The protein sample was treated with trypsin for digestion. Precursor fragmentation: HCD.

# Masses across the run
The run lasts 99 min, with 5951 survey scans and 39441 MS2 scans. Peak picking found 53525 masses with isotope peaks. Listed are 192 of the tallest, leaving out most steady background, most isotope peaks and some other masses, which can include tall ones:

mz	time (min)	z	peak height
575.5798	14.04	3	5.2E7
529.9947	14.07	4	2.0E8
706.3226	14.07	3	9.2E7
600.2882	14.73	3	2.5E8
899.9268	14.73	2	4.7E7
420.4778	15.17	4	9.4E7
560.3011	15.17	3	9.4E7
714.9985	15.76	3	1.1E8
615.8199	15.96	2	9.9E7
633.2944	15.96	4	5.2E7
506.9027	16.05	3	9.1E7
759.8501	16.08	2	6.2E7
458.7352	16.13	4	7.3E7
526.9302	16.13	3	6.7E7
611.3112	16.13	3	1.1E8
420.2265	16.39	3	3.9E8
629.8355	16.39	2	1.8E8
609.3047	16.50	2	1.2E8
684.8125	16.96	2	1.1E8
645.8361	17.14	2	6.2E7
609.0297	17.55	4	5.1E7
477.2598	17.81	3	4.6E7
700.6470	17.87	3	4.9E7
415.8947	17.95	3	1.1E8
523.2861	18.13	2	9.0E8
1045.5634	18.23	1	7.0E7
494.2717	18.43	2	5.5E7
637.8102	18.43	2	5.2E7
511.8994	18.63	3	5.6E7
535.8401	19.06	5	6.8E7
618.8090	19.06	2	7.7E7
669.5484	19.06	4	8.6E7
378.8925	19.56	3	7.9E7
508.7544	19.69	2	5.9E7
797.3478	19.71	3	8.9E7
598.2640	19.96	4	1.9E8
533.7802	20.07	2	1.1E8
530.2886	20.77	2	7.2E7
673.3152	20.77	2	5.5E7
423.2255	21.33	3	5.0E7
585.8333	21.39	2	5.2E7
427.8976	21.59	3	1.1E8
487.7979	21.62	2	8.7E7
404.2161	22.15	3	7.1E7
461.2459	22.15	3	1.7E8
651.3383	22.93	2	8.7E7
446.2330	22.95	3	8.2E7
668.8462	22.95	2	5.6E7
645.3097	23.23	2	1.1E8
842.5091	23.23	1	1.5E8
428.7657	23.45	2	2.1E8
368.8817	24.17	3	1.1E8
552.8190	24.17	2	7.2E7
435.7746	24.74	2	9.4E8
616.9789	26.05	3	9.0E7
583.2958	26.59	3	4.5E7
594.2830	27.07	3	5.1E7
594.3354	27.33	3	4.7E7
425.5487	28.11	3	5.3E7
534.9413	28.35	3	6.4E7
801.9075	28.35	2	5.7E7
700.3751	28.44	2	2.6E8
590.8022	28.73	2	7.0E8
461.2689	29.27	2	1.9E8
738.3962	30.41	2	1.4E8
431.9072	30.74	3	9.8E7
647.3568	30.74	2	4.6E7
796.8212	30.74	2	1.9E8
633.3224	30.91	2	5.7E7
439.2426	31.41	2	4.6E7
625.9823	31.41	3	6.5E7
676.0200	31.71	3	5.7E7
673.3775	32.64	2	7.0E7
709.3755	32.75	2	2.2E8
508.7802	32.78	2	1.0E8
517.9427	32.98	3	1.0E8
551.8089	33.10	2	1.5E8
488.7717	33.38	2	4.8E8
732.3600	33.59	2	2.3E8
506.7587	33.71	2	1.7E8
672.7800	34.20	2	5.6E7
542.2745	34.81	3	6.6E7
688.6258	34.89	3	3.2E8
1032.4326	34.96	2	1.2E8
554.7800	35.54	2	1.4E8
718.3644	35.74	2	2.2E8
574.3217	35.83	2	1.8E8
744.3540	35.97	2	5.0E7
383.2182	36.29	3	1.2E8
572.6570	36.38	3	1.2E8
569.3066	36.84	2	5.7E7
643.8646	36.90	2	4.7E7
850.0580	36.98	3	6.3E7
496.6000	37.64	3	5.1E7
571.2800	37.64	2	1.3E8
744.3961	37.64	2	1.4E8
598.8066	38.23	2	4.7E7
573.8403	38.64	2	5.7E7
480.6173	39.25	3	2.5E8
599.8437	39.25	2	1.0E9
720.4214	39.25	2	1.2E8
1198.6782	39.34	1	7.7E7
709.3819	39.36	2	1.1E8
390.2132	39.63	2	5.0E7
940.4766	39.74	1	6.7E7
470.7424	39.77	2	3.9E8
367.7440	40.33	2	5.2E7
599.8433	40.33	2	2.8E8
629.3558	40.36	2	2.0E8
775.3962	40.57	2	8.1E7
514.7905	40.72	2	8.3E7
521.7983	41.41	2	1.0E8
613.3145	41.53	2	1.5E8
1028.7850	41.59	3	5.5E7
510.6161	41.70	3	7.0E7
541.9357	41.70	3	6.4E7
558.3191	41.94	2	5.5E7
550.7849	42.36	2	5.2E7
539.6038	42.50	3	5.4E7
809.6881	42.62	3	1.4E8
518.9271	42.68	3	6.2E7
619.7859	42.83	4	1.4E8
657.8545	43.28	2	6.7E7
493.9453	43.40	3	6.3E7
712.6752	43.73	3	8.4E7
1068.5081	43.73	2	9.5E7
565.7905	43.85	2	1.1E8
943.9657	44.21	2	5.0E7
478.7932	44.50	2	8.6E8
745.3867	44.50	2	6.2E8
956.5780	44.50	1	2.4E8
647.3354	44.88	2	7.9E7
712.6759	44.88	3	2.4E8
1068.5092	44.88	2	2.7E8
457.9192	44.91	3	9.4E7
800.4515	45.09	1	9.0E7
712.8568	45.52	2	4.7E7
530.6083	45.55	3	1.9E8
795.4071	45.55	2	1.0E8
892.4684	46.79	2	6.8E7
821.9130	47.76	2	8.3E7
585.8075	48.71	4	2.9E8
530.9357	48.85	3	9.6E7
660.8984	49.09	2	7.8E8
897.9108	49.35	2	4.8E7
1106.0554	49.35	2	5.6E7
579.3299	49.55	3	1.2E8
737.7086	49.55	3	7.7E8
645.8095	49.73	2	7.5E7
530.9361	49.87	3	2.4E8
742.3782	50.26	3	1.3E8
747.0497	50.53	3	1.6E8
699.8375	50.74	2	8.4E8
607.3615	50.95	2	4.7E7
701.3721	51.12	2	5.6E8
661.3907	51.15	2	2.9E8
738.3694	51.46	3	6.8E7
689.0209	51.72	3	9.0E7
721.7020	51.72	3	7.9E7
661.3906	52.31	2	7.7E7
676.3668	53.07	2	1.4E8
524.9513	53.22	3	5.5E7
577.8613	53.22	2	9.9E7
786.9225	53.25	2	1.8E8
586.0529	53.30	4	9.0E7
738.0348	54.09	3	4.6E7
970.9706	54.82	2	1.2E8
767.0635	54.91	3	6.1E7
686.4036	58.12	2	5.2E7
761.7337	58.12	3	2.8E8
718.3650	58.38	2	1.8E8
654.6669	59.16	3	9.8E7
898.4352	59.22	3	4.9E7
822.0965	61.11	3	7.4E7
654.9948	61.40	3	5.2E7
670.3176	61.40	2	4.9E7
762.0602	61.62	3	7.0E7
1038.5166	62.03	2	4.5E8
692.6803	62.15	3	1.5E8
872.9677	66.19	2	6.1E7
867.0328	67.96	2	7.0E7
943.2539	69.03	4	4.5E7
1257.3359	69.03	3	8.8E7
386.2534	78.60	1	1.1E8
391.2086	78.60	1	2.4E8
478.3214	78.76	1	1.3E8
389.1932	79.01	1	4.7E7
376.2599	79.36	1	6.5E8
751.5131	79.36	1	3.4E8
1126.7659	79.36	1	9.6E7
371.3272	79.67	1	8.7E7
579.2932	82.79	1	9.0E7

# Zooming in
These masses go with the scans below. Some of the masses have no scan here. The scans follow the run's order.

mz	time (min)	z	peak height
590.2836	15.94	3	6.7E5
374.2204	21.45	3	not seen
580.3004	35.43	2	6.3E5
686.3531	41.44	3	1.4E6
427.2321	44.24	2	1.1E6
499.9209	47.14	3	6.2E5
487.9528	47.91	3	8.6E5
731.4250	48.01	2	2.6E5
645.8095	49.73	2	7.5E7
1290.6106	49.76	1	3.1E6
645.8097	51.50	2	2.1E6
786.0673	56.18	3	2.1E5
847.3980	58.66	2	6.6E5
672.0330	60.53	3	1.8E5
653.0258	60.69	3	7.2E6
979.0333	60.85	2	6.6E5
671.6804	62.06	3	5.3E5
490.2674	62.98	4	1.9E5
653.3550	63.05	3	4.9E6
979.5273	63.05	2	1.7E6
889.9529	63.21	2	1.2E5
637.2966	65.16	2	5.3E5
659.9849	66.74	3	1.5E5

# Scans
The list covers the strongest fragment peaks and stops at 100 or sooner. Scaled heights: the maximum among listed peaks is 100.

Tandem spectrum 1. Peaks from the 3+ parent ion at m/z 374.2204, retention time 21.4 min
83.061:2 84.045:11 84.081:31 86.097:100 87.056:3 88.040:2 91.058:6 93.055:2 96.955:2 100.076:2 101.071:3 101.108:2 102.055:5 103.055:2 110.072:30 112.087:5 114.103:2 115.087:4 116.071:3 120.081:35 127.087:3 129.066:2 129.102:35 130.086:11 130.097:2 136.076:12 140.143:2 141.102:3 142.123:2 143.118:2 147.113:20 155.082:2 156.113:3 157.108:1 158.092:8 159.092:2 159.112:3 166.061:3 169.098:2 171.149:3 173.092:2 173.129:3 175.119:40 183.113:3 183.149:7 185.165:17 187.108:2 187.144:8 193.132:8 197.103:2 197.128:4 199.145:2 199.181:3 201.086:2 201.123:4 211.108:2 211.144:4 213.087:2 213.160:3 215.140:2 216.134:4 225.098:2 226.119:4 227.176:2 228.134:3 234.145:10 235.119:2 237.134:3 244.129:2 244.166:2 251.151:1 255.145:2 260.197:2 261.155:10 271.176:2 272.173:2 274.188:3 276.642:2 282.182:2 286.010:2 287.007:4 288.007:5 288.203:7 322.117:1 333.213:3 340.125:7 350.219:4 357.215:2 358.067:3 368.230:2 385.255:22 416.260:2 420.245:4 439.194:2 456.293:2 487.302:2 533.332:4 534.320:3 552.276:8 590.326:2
Matched peaks: L/I immonium at 86.10; y1 at 175.12; H immonium at 110.07; y3 at 385.26; a2 at 185.17; y3^2 at 193.13; y1-NH3 at 158.09; b5 at 552.28; y2 at 288.20; internal HSD at 340.13; R-NH3 immonium at 112.09; b3 at 350.22; b2 at 213.16; internal VHSD at 439.19; y4 at 456.29; y3-NH3 at 368.23; y2-NH3 at 271.18; b5^2 at 276.64; internal LAP at 282.18; D immonium at 88.04; y1-H2O at 157.11; internal HSD-H2O at 322.12
Ranked matches:
1) IVHSDLAPIR [99%]

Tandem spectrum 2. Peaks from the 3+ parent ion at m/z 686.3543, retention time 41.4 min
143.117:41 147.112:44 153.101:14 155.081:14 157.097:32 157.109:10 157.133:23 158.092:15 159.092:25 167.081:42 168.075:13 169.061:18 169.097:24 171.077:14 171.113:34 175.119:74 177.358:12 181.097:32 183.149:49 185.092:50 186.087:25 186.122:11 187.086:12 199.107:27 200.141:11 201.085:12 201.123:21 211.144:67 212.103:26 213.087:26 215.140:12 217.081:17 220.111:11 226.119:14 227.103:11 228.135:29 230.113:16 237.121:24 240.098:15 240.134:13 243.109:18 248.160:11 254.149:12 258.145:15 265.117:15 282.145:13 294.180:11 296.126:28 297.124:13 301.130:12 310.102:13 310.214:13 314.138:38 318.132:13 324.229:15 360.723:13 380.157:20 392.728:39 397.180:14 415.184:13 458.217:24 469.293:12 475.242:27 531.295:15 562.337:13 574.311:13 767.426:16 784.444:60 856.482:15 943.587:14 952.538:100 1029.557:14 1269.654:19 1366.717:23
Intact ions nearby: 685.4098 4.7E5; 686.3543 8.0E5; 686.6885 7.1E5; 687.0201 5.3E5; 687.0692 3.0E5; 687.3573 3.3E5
Matched peaks: y8 at 952.54; y1 at 175.12; y6 at 784.44; y6^2 at 392.73; internal PSE at 314.14; internal PSE-H2O at 296.13; y3 at 475.24; b2 at 186.09; y3-NH3 at 458.22; y12 at 1366.72; y11 at 1269.65; b2-NH3 at 169.06; y6-NH3 at 767.43; a2 at 158.09; b4-H2O at 397.18; b2-H2O at 168.08; internal PLV at 310.21; internal PSET at 415.18; y4 at 574.31; internal SET at 318.13; y1-H2O at 157.11
Ranked matches:
1) ANQTYLPSETPAPLVHYR [90%]

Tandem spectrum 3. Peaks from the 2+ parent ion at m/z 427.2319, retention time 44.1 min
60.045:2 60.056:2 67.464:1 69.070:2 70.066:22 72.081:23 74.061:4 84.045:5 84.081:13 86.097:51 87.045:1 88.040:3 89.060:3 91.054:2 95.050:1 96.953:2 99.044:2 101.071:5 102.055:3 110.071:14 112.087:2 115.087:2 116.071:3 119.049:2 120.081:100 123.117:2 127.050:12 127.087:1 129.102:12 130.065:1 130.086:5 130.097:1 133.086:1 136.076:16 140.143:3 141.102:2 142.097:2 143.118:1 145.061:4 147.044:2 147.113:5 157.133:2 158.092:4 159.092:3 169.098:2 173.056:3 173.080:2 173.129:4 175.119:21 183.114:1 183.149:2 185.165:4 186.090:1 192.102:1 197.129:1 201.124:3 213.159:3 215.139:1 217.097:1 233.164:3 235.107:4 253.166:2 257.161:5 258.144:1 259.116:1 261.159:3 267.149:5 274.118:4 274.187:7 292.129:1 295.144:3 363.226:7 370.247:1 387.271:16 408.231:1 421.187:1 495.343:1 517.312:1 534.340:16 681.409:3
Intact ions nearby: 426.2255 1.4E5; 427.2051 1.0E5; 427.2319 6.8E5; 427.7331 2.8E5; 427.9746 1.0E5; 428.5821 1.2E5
Matched peaks: F immonium at 120.08; L/I immonium at 86.10; V immonium at 72.08; y1 at 175.12; y4 at 534.34; y3 at 387.27; y2 at 274.19; internal FF-CO at 267.15; y2-NH3 at 257.16; y1-NH3 at 158.09; a2 at 145.06; internal LV-CO at 185.17; y5 at 681.41; internal FL-CO at 233.16; b2 at 173.06; internal FF at 295.14; internal FL at 261.16; D immonium at 88.04; internal LV at 213.16; R-NH3 immonium at 112.09; a3 at 292.13; y4-NH3 at 517.31; y3-NH3 at 370.25; internal FFL at 408.23
Ranked matches:
1) GDFFLVR [95%]

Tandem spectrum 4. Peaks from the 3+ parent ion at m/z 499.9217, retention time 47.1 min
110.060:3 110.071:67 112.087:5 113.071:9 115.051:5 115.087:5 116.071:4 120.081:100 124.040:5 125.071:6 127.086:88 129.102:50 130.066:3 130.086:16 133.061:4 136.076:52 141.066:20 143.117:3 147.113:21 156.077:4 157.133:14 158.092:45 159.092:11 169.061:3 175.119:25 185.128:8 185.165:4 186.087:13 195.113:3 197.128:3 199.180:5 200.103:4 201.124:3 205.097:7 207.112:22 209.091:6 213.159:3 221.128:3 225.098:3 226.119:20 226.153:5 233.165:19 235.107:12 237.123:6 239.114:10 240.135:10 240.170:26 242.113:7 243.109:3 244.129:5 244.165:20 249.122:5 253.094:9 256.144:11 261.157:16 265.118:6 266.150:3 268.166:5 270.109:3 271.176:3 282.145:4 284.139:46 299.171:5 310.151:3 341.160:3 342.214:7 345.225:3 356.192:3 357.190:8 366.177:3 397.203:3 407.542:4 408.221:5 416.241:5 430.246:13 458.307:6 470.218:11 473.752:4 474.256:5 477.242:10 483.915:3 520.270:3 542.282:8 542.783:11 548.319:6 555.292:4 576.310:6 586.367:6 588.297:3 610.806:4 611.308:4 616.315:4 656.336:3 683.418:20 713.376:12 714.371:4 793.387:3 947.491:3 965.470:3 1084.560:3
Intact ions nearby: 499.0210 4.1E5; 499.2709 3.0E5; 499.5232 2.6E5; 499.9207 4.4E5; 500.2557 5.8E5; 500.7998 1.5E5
Matched peaks: F immonium at 120.08; H immonium at 110.07; Y immonium at 136.08; y1-H2O at 129.10; a2 at 158.09; y1 at 147.11; y1-NH3 at 130.09; y2 at 261.16; b2 at 186.09; y3 at 408.22; b3 at 299.17; y2-NH3 at 244.13; y4 at 555.29; b3-NH3 at 282.15; y5 at 656.34; a3 at 271.18; y6 at 793.39; y8 at 965.47; b2-NH3 at 169.06; y8-H2O at 947.49; internal ATH at 310.15; y6^2 at 397.20
Ranked matches:
1) NALAYATHTFFNK [99%]

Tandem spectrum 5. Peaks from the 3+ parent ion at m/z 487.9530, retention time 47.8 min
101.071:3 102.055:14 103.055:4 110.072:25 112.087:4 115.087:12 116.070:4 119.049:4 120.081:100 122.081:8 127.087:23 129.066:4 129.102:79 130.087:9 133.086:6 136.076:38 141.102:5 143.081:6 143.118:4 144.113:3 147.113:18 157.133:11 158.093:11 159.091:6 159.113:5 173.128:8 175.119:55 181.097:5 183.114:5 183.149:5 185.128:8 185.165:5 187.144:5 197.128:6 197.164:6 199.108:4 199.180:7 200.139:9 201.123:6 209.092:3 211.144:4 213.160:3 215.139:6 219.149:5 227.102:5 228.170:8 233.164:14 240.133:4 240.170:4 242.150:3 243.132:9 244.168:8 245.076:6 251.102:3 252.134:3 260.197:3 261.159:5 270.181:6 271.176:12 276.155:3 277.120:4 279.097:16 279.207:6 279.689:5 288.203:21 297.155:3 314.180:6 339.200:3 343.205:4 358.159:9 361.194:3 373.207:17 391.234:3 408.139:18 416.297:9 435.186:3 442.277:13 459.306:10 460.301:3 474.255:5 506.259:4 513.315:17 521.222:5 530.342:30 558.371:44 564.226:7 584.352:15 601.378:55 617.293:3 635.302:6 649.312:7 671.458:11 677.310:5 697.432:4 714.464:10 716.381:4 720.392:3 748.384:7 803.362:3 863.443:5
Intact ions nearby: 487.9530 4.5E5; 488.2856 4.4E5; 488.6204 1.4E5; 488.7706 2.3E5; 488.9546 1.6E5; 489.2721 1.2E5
Matched peaks: y1 at 175.12; y5 at 601.38; Y immonium at 136.08; y4 at 530.34; y2 at 288.20; internal YDE at 408.14; y4-NH3 at 513.32; y5-NH3 at 584.35; E immonium at 102.06; y3-NH3 at 442.28; y2-NH3 at 271.18; y1-NH3 at 158.09; y3 at 459.31; y6 at 714.46; internal DEL at 358.16; b2 at 228.17; b6 at 748.38; internal AAK[+43.0058] at 314.18; b5 at 635.30; internal YDEL at 521.22; b4 at 506.26; y6-NH3 at 697.43; R-NH3 immonium at 112.09; b2-NH3 at 211.14; a6 at 720.39; b3 at 391.23; b5-H2O at 617.29
Ranked matches:
1) VKYDELLAAK[+43.0058]LR [90%]

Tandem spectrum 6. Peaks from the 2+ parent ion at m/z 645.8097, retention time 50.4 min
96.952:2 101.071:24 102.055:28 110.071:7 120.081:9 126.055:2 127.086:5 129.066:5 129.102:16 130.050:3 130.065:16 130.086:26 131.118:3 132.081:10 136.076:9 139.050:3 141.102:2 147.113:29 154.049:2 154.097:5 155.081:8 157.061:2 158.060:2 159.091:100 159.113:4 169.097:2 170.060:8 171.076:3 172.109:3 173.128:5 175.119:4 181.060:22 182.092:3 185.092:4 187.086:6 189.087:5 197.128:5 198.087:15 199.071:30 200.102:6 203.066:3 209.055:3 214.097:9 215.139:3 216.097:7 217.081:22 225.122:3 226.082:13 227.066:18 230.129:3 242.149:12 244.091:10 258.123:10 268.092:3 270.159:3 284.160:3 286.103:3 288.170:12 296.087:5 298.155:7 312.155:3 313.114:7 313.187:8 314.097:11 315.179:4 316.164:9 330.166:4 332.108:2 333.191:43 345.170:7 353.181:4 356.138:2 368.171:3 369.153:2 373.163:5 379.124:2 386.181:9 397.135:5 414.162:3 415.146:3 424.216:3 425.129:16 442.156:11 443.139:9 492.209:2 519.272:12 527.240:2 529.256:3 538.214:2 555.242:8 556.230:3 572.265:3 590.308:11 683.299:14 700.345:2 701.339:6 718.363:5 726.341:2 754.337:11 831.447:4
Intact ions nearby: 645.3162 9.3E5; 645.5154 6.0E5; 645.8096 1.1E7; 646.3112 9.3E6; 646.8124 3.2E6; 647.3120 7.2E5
Matched peaks: W immonium at 159.09; y2 at 333.19; internal SE-H2O at 199.07; y1 at 147.11; E immonium at 102.06; y1-NH3 at 130.09; a1 at 101.07; internal SE at 217.08; b2-NH3 at 227.07; y1-H2O at 129.10; b6-H2O at 683.30; b2-H2O at 226.08; y3 at 519.27; internal LQ at 242.15; b3-NH3 at 314.10; y4 at 590.31; b7-H2O at 754.34; b4-H2O at 442.16; internal AW at 258.12; b2 at 244.09; b4-NH3 at 443.14; y2-NH3 at 316.16; internal QAW at 386.18; internal LQA at 313.19; b5-H2O at 555.24; b3-H2O at 313.11; internal WW-CO at 345.17; a2 at 216.10; y5-NH3 at 701.34; internal QA at 200.10; internal WW at 373.16; internal SE-CO at 189.09; y5 at 718.36; y6 at 831.45; internal SEL at 330.17; y2-H2O at 315.18; internal QA-CO at 172.11; b5-NH3 at 556.23; internal AW-CO at 230.13; internal SEL-H2O at 312.16; internal DS at 203.07; internal DSE at 332.11
Ranked matches:
1) QDSELQAWWK [99%]

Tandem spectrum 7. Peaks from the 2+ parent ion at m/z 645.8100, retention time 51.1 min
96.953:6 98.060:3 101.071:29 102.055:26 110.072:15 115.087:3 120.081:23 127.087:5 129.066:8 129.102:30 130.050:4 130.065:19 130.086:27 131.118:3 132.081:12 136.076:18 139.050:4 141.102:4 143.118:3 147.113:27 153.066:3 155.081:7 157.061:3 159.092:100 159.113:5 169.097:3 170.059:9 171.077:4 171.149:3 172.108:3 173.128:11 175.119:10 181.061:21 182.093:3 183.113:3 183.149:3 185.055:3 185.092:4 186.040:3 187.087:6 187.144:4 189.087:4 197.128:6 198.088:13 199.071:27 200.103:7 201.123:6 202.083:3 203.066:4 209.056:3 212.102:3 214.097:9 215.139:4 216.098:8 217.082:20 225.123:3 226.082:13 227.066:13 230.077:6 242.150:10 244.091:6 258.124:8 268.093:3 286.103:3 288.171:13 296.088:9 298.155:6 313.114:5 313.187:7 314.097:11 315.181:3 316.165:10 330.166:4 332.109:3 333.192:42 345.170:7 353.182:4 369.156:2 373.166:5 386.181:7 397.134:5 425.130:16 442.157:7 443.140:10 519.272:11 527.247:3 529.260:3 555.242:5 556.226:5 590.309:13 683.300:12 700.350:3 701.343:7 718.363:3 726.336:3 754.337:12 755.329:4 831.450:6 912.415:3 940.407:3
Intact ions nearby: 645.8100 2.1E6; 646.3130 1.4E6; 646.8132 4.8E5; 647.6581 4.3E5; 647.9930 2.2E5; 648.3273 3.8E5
Same precursor as scan 6. The peaks in common include that scan's b2, y1, y2, y3, y4, y5 and y6.
Matched peaks: W immonium at 159.09; y2 at 333.19; y1-H2O at 129.10; a1 at 101.07; internal SE-H2O at 199.07; y1-NH3 at 130.09; y1 at 147.11; E immonium at 102.06; internal SE at 217.08; b2-NH3 at 227.07; y4 at 590.31; b2-H2O at 226.08; b6-H2O at 683.30; b7-H2O at 754.34; y3 at 519.27; b3-NH3 at 314.10; b4-NH3 at 443.14; y2-NH3 at 316.17; internal LQ at 242.15; internal AW at 258.12; a2 at 216.10; internal QA at 200.10; internal WW-CO at 345.17; b4-H2O at 442.16; internal QAW at 386.18; internal LQA at 313.19; y5-NH3 at 701.34; b2 at 244.09; y6 at 831.45; b5-NH3 at 556.23; internal WW at 373.17; b3-H2O at 313.11; b5-H2O at 555.24; internal SE-CO at 189.09; internal SEL at 330.17; internal DS at 203.07; y2-H2O at 315.18; internal DS-H2O at 185.06; y5 at 718.36; b8-H2O at 940.41; internal DSE at 332.11; internal QA-CO at 172.11
Ranked matches:
1) QDSELQAWWK [99%]

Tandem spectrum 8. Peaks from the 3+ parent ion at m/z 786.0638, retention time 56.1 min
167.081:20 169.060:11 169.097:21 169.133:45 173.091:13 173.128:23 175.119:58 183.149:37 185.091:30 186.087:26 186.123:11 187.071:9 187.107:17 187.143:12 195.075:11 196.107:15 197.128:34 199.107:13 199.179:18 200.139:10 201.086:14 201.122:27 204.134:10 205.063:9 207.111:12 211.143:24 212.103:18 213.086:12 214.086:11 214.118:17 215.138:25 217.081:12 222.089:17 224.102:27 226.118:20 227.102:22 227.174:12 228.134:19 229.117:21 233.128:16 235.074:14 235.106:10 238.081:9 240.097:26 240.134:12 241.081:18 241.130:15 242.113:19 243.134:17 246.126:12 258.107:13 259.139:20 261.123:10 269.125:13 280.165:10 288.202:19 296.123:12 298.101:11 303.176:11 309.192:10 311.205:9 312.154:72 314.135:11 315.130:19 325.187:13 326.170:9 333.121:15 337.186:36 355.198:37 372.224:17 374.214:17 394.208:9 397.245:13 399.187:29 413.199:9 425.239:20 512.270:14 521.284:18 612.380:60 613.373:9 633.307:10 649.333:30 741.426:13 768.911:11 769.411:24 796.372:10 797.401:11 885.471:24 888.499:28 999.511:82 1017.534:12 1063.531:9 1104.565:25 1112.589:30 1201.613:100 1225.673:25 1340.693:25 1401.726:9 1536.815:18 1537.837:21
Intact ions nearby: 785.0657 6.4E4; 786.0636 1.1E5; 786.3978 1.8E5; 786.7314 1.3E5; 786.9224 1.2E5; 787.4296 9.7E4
Matched peaks: y8 at 999.51; y1 at 175.12; y9 at 1112.59; y5 at 649.33; y10 at 1225.67; y11 at 1340.69; y7 at 885.47; b3-CH4SO at 242.11; y4 at 521.28; y13 at 1536.82; y3 at 374.21; y18-NH3^2 at 1017.53; y2 at 303.18; y13^2 at 768.91
Ranked matches:
1) ASM[+15.9949]GQELSPVDLINVHQFAQR [99%]

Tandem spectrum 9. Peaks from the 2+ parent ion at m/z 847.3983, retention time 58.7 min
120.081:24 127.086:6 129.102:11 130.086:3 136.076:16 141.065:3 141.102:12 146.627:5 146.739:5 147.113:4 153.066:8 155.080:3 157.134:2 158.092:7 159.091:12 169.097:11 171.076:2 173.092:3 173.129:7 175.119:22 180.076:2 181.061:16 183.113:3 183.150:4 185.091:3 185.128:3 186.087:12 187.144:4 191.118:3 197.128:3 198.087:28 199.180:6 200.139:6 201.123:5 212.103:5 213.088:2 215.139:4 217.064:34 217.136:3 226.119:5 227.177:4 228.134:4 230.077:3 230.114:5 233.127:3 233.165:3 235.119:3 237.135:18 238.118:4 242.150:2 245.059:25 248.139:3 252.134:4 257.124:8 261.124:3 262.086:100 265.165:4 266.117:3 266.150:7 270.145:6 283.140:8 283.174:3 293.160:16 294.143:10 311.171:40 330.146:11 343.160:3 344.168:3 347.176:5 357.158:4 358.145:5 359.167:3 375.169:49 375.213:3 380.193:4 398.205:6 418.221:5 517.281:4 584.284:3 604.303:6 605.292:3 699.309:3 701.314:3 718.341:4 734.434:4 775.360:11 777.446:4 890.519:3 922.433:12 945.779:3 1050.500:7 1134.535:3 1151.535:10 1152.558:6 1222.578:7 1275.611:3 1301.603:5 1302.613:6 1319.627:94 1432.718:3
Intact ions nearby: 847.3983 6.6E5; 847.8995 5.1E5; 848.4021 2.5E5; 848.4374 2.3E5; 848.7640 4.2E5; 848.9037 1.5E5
Matched peaks: b2 at 262.09; y11 at 1319.63; b3 at 375.17; b3-CH4SO at 311.17; b2-CH4SO at 198.09; b2-NH3 at 245.06; F immonium at 120.08; y1 at 175.12; y7 at 922.43; W immonium at 159.09; internal PA-CO at 141.10; internal PA at 169.10; y6 at 775.36; y9 at 1151.54; y8 at 1050.50; y1-NH3 at 158.09; y10 at 1222.58; y4 at 604.30; internal PAT at 270.15; internal PATQ at 398.21; y11-NH3 at 1302.61; internal NI-CO at 200.14; internal TQ-H2O at 212.10; a3 at 347.18; y3 at 418.22; internal TQ at 230.11; b3-NH3 at 358.15; y11-H2O at 1301.60; b3-H2O at 357.16; y5 at 718.34; internal NI at 228.13; internal PAT-H2O at 252.13; y5-NH3 at 701.31; internal AT at 173.09; y2-NH3 at 344.17; y12 at 1432.72; internal AT-H2O at 155.08
Ranked matches:
1) M[+15.9949]NIPATQFGNWGWR [99%]

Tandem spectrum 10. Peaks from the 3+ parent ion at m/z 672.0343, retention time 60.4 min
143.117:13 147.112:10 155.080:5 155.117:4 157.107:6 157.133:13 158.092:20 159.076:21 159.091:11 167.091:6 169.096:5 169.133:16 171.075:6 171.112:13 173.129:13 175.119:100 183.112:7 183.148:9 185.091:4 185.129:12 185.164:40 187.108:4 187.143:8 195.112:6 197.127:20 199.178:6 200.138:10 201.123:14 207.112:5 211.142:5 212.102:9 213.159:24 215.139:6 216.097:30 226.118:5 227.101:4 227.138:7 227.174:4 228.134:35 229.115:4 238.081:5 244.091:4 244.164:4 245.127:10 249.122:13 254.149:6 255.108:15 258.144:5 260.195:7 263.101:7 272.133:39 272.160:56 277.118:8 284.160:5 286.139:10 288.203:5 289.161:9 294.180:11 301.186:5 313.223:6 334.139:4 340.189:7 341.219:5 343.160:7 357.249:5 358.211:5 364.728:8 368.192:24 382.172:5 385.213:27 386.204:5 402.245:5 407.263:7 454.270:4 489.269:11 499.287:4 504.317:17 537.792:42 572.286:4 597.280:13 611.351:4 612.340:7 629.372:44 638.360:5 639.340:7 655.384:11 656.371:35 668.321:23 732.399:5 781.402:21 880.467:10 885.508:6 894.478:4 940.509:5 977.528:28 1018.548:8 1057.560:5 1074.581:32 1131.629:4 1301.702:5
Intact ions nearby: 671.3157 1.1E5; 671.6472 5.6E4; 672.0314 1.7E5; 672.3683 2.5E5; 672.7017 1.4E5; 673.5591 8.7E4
Matched peaks: y1 at 175.12; y10^2 at 537.79; internal GGL at 228.13; y10 at 1074.58; b3 at 216.10; y9 at 977.53; b5-H2O at 368.19; y6 at 668.32; y7 at 781.40; b2 at 159.08; y1-NH3 at 158.09; y5 at 597.28; y9^2 at 489.27; internal PPV at 294.18; internal LGD at 286.14; y8 at 880.47; internal LPPV at 407.26; internal GLGD at 343.16; y1-H2O at 157.11; b5 at 386.20; y10-NH3 at 1057.56; internal LGGL at 341.22; b11 at 940.51; y13 at 1301.70
Ranked matches:
1) TGGLGDVLGGLPPVLAGNGH[+57.0215]R [70%]

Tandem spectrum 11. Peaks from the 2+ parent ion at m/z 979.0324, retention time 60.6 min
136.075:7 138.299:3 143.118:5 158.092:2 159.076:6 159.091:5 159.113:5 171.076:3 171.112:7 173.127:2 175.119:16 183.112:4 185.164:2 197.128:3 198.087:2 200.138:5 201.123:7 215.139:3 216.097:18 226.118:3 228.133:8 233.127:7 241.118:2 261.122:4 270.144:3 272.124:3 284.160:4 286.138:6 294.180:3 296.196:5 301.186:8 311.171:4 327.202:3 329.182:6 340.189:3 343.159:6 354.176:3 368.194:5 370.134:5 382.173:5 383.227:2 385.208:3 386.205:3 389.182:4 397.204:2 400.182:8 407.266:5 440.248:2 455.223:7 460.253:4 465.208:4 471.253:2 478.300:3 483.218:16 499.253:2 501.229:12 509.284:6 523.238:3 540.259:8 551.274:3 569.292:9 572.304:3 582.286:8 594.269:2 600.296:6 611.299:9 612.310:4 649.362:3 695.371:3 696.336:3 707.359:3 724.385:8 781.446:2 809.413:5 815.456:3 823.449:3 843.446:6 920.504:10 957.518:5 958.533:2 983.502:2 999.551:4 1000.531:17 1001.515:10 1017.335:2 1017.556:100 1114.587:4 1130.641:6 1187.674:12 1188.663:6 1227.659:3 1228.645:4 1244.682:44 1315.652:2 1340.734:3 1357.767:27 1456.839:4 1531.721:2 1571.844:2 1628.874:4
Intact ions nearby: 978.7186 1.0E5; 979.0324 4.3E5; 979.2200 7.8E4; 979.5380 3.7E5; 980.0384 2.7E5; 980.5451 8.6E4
Matched peaks: y10 at 1017.56; y13 at 1244.68; y14 at 1357.77; b3 at 216.10; y10-NH3 at 1000.53; y1 at 175.12; b6-H2O at 483.22; b6 at 501.23; y12 at 1187.67; y9 at 920.50; y6 at 611.30; y5 at 540.26; y7 at 724.39; a4 at 301.19; b7-H2O at 582.29; internal GGL at 228.13; internal GL at 171.11; b4 at 329.18; internal GLGD at 343.16; b7 at 600.30; y11 at 1130.64; b2 at 159.08; y10^2 at 509.28; internal LGD at 286.14; b10-H2O at 809.41; b5-H2O at 368.19; internal GL-CO at 143.12; internal LPPV at 407.27; y15 at 1456.84; b4-H2O at 311.17; y17 at 1628.87; b8-H2O at 695.37; internal PPV at 294.18; y5-NH3 at 523.24; a7 at 572.30; y14-NH3 at 1340.73; y13-NH3 at 1227.66; b5 at 386.21; internal PV at 197.13; y7-NH3 at 707.36; internal GDV at 272.12; internal LGDV at 385.21; internal PPVLA at 478.30; y8 at 823.45; internal VLGG at 327.20; b3-H2O at 198.09; y6-NH3 at 594.27; y16 at 1571.84; y1-NH3 at 158.09
Ranked matches:
1) TGGLGDVLGGLPPVLAGNGHR [99%]

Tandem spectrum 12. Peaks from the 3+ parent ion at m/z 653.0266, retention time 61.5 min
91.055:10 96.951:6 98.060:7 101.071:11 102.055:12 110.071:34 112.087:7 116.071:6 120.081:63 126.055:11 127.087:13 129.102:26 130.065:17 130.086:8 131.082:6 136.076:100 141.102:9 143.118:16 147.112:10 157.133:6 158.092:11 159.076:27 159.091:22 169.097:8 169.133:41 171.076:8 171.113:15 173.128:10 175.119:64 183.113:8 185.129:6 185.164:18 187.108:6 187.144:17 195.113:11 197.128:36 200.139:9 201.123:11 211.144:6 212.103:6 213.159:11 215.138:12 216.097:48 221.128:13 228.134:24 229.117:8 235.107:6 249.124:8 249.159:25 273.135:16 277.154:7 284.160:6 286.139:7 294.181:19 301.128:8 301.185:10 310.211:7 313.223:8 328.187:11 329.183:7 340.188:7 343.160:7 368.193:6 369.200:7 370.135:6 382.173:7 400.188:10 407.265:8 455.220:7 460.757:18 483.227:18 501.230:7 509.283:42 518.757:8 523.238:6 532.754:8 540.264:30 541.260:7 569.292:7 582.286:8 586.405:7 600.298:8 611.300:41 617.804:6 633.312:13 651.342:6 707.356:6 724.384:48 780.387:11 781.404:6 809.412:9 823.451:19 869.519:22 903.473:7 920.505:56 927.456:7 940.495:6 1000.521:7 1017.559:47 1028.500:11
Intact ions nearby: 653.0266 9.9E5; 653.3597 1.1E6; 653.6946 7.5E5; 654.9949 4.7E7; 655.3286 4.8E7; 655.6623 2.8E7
The same neutral mass as scan 11, in a different charge state. Recurring here: that scan's y1, y5, y6, y7, y8, y9, y10 and y10^2.
Matched peaks: y1 at 175.12; y9 at 920.51; b3 at 216.10; y7 at 724.38; y10 at 1017.56; y10^2 at 509.28; y6 at 611.30; H immonium at 110.07; y5 at 540.26; b2 at 159.08; internal GGL at 228.13; y8 at 823.45; internal PPV at 294.18; y9^2 at 460.76; y1-NH3 at 158.09; internal DVL at 328.19; a4 at 301.19; b10-H2O at 809.41; b7-H2O at 582.29; b7 at 600.30; internal LPPV at 407.27; internal LGD at 286.14; internal PVL at 310.21; R-NH3 immonium at 112.09; internal GLGD at 343.16; y9-NH3 at 903.47; y3 at 369.20; b6 at 501.23; b4 at 329.18; y7-NH3 at 707.36; a2 at 131.08; b5-H2O at 368.19; y5-NH3 at 523.24
Ranked matches:
1) TGGLGDVLGGLPPVLAGNGHR [99%]

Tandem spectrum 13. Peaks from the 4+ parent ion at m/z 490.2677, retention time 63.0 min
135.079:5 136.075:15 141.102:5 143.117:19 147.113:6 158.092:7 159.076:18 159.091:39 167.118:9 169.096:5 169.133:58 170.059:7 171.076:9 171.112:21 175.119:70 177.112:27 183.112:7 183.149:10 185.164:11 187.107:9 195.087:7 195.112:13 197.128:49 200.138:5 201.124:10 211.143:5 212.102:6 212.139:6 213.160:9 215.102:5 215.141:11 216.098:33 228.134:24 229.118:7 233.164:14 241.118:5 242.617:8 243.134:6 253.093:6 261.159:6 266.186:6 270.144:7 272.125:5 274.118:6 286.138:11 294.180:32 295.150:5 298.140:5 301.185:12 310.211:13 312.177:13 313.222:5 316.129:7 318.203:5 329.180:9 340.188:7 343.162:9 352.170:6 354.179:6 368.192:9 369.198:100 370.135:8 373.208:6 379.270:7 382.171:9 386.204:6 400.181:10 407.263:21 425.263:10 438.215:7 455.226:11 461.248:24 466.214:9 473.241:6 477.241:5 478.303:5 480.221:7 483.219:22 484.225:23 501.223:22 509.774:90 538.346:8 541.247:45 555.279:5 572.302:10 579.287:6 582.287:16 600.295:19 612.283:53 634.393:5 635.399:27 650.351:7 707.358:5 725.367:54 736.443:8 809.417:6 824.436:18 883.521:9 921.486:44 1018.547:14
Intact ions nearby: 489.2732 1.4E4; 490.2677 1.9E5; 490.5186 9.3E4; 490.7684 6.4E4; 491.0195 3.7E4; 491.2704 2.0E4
Against scan 12, the neutral mass is about 0.98 Da heavier. Shared peaks include scan 12's b2, b3, b4, b7, y1 and y3. Shifted by that mass: scan 12's y5 to 541.25, y6 to 612.28, y7 to 725.37, y8 to 824.44, y9 to 921.49.
Matched peaks: y3 at 369.20; y10^2 at 509.77; y1 at 175.12; internal PV-CO at 169.13; y7 at 725.37; y6 at 612.28; internal PV at 197.13; y5 at 541.25; y9 at 921.49; b3 at 216.10; internal PPV at 294.18; y9^2 at 461.25; internal GGL at 228.13; y4 at 484.23; b6-H2O at 483.22; internal GL at 171.11; internal LPPV at 407.26; b7 at 600.30; internal GL-CO at 143.12; b2 at 159.08; y8 at 824.44; b7-H2O at 582.29; y10 at 1018.55; internal PVL at 310.21; internal PP at 195.11; y2 at 312.18; a4 at 301.19; internal VL-CO at 185.16; internal LGD at 286.14; internal LP-CO at 183.15; a7 at 572.30; internal DV-CO at 187.11; b4 at 329.18; internal VL at 213.16; y4-H2O at 466.21; internal GLGD at 343.16; b5-H2O at 368.19; internal PP-CO at 167.12; y4^2 at 242.62; internal GH at 195.09; y10^3 at 340.19; y1-NH3 at 158.09; y3-NH3 at 352.17; b5 at 386.20; b10-H2O at 809.42; internal DV at 215.10; y2-NH3 at 295.15; internal GDV at 272.13; internal LP at 211.14; internal PPVLA at 478.30
Ranked matches:
1) TGGLGDVLGGLPPVLAGN[+0.9840]GHR [99%]

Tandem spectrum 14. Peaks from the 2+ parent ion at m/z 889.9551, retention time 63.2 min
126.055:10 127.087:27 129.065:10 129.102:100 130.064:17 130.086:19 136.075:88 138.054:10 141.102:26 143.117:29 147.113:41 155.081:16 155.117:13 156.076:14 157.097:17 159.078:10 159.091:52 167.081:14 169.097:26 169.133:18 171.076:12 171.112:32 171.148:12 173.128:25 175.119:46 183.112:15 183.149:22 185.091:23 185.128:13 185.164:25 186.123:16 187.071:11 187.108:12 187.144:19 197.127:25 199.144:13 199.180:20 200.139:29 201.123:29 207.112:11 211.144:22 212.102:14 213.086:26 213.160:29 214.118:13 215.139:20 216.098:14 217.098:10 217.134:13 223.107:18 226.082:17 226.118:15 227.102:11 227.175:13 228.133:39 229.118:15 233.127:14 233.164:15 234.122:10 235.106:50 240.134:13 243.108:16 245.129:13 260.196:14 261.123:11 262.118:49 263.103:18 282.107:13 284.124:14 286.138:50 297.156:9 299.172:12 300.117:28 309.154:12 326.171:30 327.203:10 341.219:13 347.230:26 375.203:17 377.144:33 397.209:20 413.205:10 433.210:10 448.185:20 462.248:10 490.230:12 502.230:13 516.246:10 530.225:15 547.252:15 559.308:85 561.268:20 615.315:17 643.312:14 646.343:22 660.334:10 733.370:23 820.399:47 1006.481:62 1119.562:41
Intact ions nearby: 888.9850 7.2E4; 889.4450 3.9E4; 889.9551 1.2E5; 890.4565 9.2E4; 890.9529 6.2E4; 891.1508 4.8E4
Matched peaks: y1-H2O at 129.10; y5 at 559.31; y9 at 1006.48; W immonium at 159.09; b3 at 286.14; y8 at 820.40; y1 at 147.11; y10 at 1119.56; internal DFN at 377.14; b2 at 171.11; a2 at 143.12; internal SPD at 300.12; y3 at 347.23; y7 at 733.37; y6 at 646.34; internal WSSS at 448.19; y1-NH3 at 130.09; internal FNI at 375.20; b5 at 547.25; b5-NH3 at 530.23; b6-NH3 at 643.31; y2 at 260.20; internal SPD-H2O at 282.11; internal NII at 341.22; internal DFNI at 490.23; b6 at 660.33; internal PDSL at 413.21; y4 at 462.25; b4 at 433.21
Ranked matches:
1) AVDFNIIWSSSPDSLK [85%]

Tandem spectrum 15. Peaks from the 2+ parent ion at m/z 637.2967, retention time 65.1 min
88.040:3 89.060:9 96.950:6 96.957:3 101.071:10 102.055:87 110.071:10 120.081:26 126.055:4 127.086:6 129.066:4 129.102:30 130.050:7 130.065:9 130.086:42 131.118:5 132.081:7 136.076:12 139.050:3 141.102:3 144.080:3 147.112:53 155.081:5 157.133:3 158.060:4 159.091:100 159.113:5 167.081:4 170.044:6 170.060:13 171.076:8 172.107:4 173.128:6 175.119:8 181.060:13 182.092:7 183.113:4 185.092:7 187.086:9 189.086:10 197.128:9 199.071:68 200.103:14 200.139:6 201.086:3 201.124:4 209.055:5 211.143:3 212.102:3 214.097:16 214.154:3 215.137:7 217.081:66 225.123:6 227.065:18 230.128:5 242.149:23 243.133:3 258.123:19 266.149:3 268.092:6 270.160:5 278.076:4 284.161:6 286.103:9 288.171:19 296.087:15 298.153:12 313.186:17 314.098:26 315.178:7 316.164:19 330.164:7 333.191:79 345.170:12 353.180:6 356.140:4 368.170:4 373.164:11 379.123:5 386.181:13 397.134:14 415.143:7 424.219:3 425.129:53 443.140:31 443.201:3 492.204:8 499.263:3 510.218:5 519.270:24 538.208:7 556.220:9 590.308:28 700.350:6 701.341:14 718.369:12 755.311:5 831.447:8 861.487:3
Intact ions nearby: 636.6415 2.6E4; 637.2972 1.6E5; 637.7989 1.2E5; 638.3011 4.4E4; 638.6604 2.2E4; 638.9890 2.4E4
Relative to scan 6, the neutral mass is about 17.03 Da lighter. Recurring here: that scan's y1, y2, y3, y4, y5 and y6. Moved by the same mass: that scan's b2 to 227.07.
Matched peaks: W immonium at 159.09; E immonium at 102.06; y2 at 333.19; a2 at 199.07; internal SE at 217.08; b4-H2O at 425.13; y1 at 147.11; y1-NH3 at 130.09; b4 at 443.14; y1-H2O at 129.10; y4 at 590.31; b3 at 314.10; y3 at 519.27; internal LQ at 242.15; y2-NH3 at 316.16; internal AW at 258.12; b2 at 227.07; internal LQA at 313.19; b3-H2O at 296.09; y5-NH3 at 701.34; internal QA at 200.10; internal QAW at 386.18; internal WW-CO at 345.17; y5 at 718.37; internal WW at 373.16; internal SE-CO at 189.09; Q immonium at 101.07; a3 at 286.10; b5 at 556.22; y6 at 831.45; internal EL-CO at 215.14; b5-H2O at 538.21; internal SEL at 330.16; y2-H2O at 315.18; a4 at 415.14; internal EL-H2O at 225.12; internal AW-CO at 230.13; b2-H2O at 209.06; internal QA-CO at 172.11; D immonium at 88.04; internal EL at 243.13; internal LQAW at 499.26; internal LQ-CO at 214.15
Ranked matches:
1) [-17.0265]-QDSELQAWWK [99%]

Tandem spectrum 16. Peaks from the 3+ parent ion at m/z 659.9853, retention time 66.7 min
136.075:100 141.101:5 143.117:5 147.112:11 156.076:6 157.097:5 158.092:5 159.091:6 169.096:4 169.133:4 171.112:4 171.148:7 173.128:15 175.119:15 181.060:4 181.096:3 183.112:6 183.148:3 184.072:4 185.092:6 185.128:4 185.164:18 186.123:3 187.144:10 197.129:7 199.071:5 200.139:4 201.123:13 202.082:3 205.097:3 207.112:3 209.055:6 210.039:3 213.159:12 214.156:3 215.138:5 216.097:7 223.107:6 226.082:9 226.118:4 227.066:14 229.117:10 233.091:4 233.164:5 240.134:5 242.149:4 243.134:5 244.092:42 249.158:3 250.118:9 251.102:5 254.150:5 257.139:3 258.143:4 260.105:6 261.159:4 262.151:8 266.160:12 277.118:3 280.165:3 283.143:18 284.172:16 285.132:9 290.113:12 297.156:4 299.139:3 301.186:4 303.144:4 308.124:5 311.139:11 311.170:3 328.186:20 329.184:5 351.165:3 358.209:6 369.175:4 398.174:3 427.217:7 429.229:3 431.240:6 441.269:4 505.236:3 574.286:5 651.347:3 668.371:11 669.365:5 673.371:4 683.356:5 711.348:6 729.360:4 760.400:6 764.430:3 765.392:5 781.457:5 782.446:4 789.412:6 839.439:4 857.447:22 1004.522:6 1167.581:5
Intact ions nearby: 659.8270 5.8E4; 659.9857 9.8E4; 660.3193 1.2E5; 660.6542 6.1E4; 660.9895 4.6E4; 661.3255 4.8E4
Matched peaks: Y immonium at 136.08; b2 at 244.09; y7 at 857.45; y5-H2O^2 at 328.19; y2 at 284.17; b2-NH3 at 227.07; internal GSY-H2O at 290.11; y2-H2O at 266.16; y1 at 147.11; b2-H2O at 226.08; internal PSLE at 427.22; a2 at 216.10; y3 at 431.24; internal PSLEFH at 711.35; y6 at 760.40; y8 at 1004.52; internal GSY at 308.12; y9 at 1167.58; internal IGS-H2O at 240.13; a3 at 329.18; internal PSLEF at 574.29; internal IGS at 258.14; y7-H2O at 839.44; y5 at 673.37; y7^2 at 429.23; internal SYF at 398.17
Ranked matches:
1) DQIGSYFYFPSLEFHK [99%]

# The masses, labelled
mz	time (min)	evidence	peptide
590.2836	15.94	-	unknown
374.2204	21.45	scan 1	IVHSDLAPIR
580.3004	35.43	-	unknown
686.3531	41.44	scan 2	ANQTYLPSETPAPLVHYR
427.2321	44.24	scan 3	GDFFLVR
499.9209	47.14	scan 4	NALAYATHTFFNK
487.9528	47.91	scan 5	VKYDELLAAK[+43.0058]LR
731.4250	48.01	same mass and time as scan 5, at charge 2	VKYDELLAAK[+43.0058]LR
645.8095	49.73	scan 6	QDSELQAWWK
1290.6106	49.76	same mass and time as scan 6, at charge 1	QDSELQAWWK
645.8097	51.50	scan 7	QDSELQAWWK
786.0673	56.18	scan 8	ASM[+15.9949]GQELSPVDLINVHQFAQR
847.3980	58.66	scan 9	M[+15.9949]NIPATQFGNWGWR
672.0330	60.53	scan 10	TGGLGDVLGGLPPVLAGNGH[+57.0215]R (uncertain)
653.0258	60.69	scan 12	TGGLGDVLGGLPPVLAGNGHR
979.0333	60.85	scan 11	TGGLGDVLGGLPPVLAGNGHR
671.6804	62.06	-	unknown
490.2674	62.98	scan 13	TGGLGDVLGGLPPVLAGN[+0.9840]GHR
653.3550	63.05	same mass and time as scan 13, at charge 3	TGGLGDVLGGLPPVLAGN[+0.9840]GHR
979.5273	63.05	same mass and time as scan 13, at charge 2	TGGLGDVLGGLPPVLAGN[+0.9840]GHR
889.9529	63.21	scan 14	AVDFNIIWSSSPDSLK
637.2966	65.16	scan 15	[-17.0265]-QDSELQAWWK
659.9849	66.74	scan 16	DQIGSYFYFPSLEFHK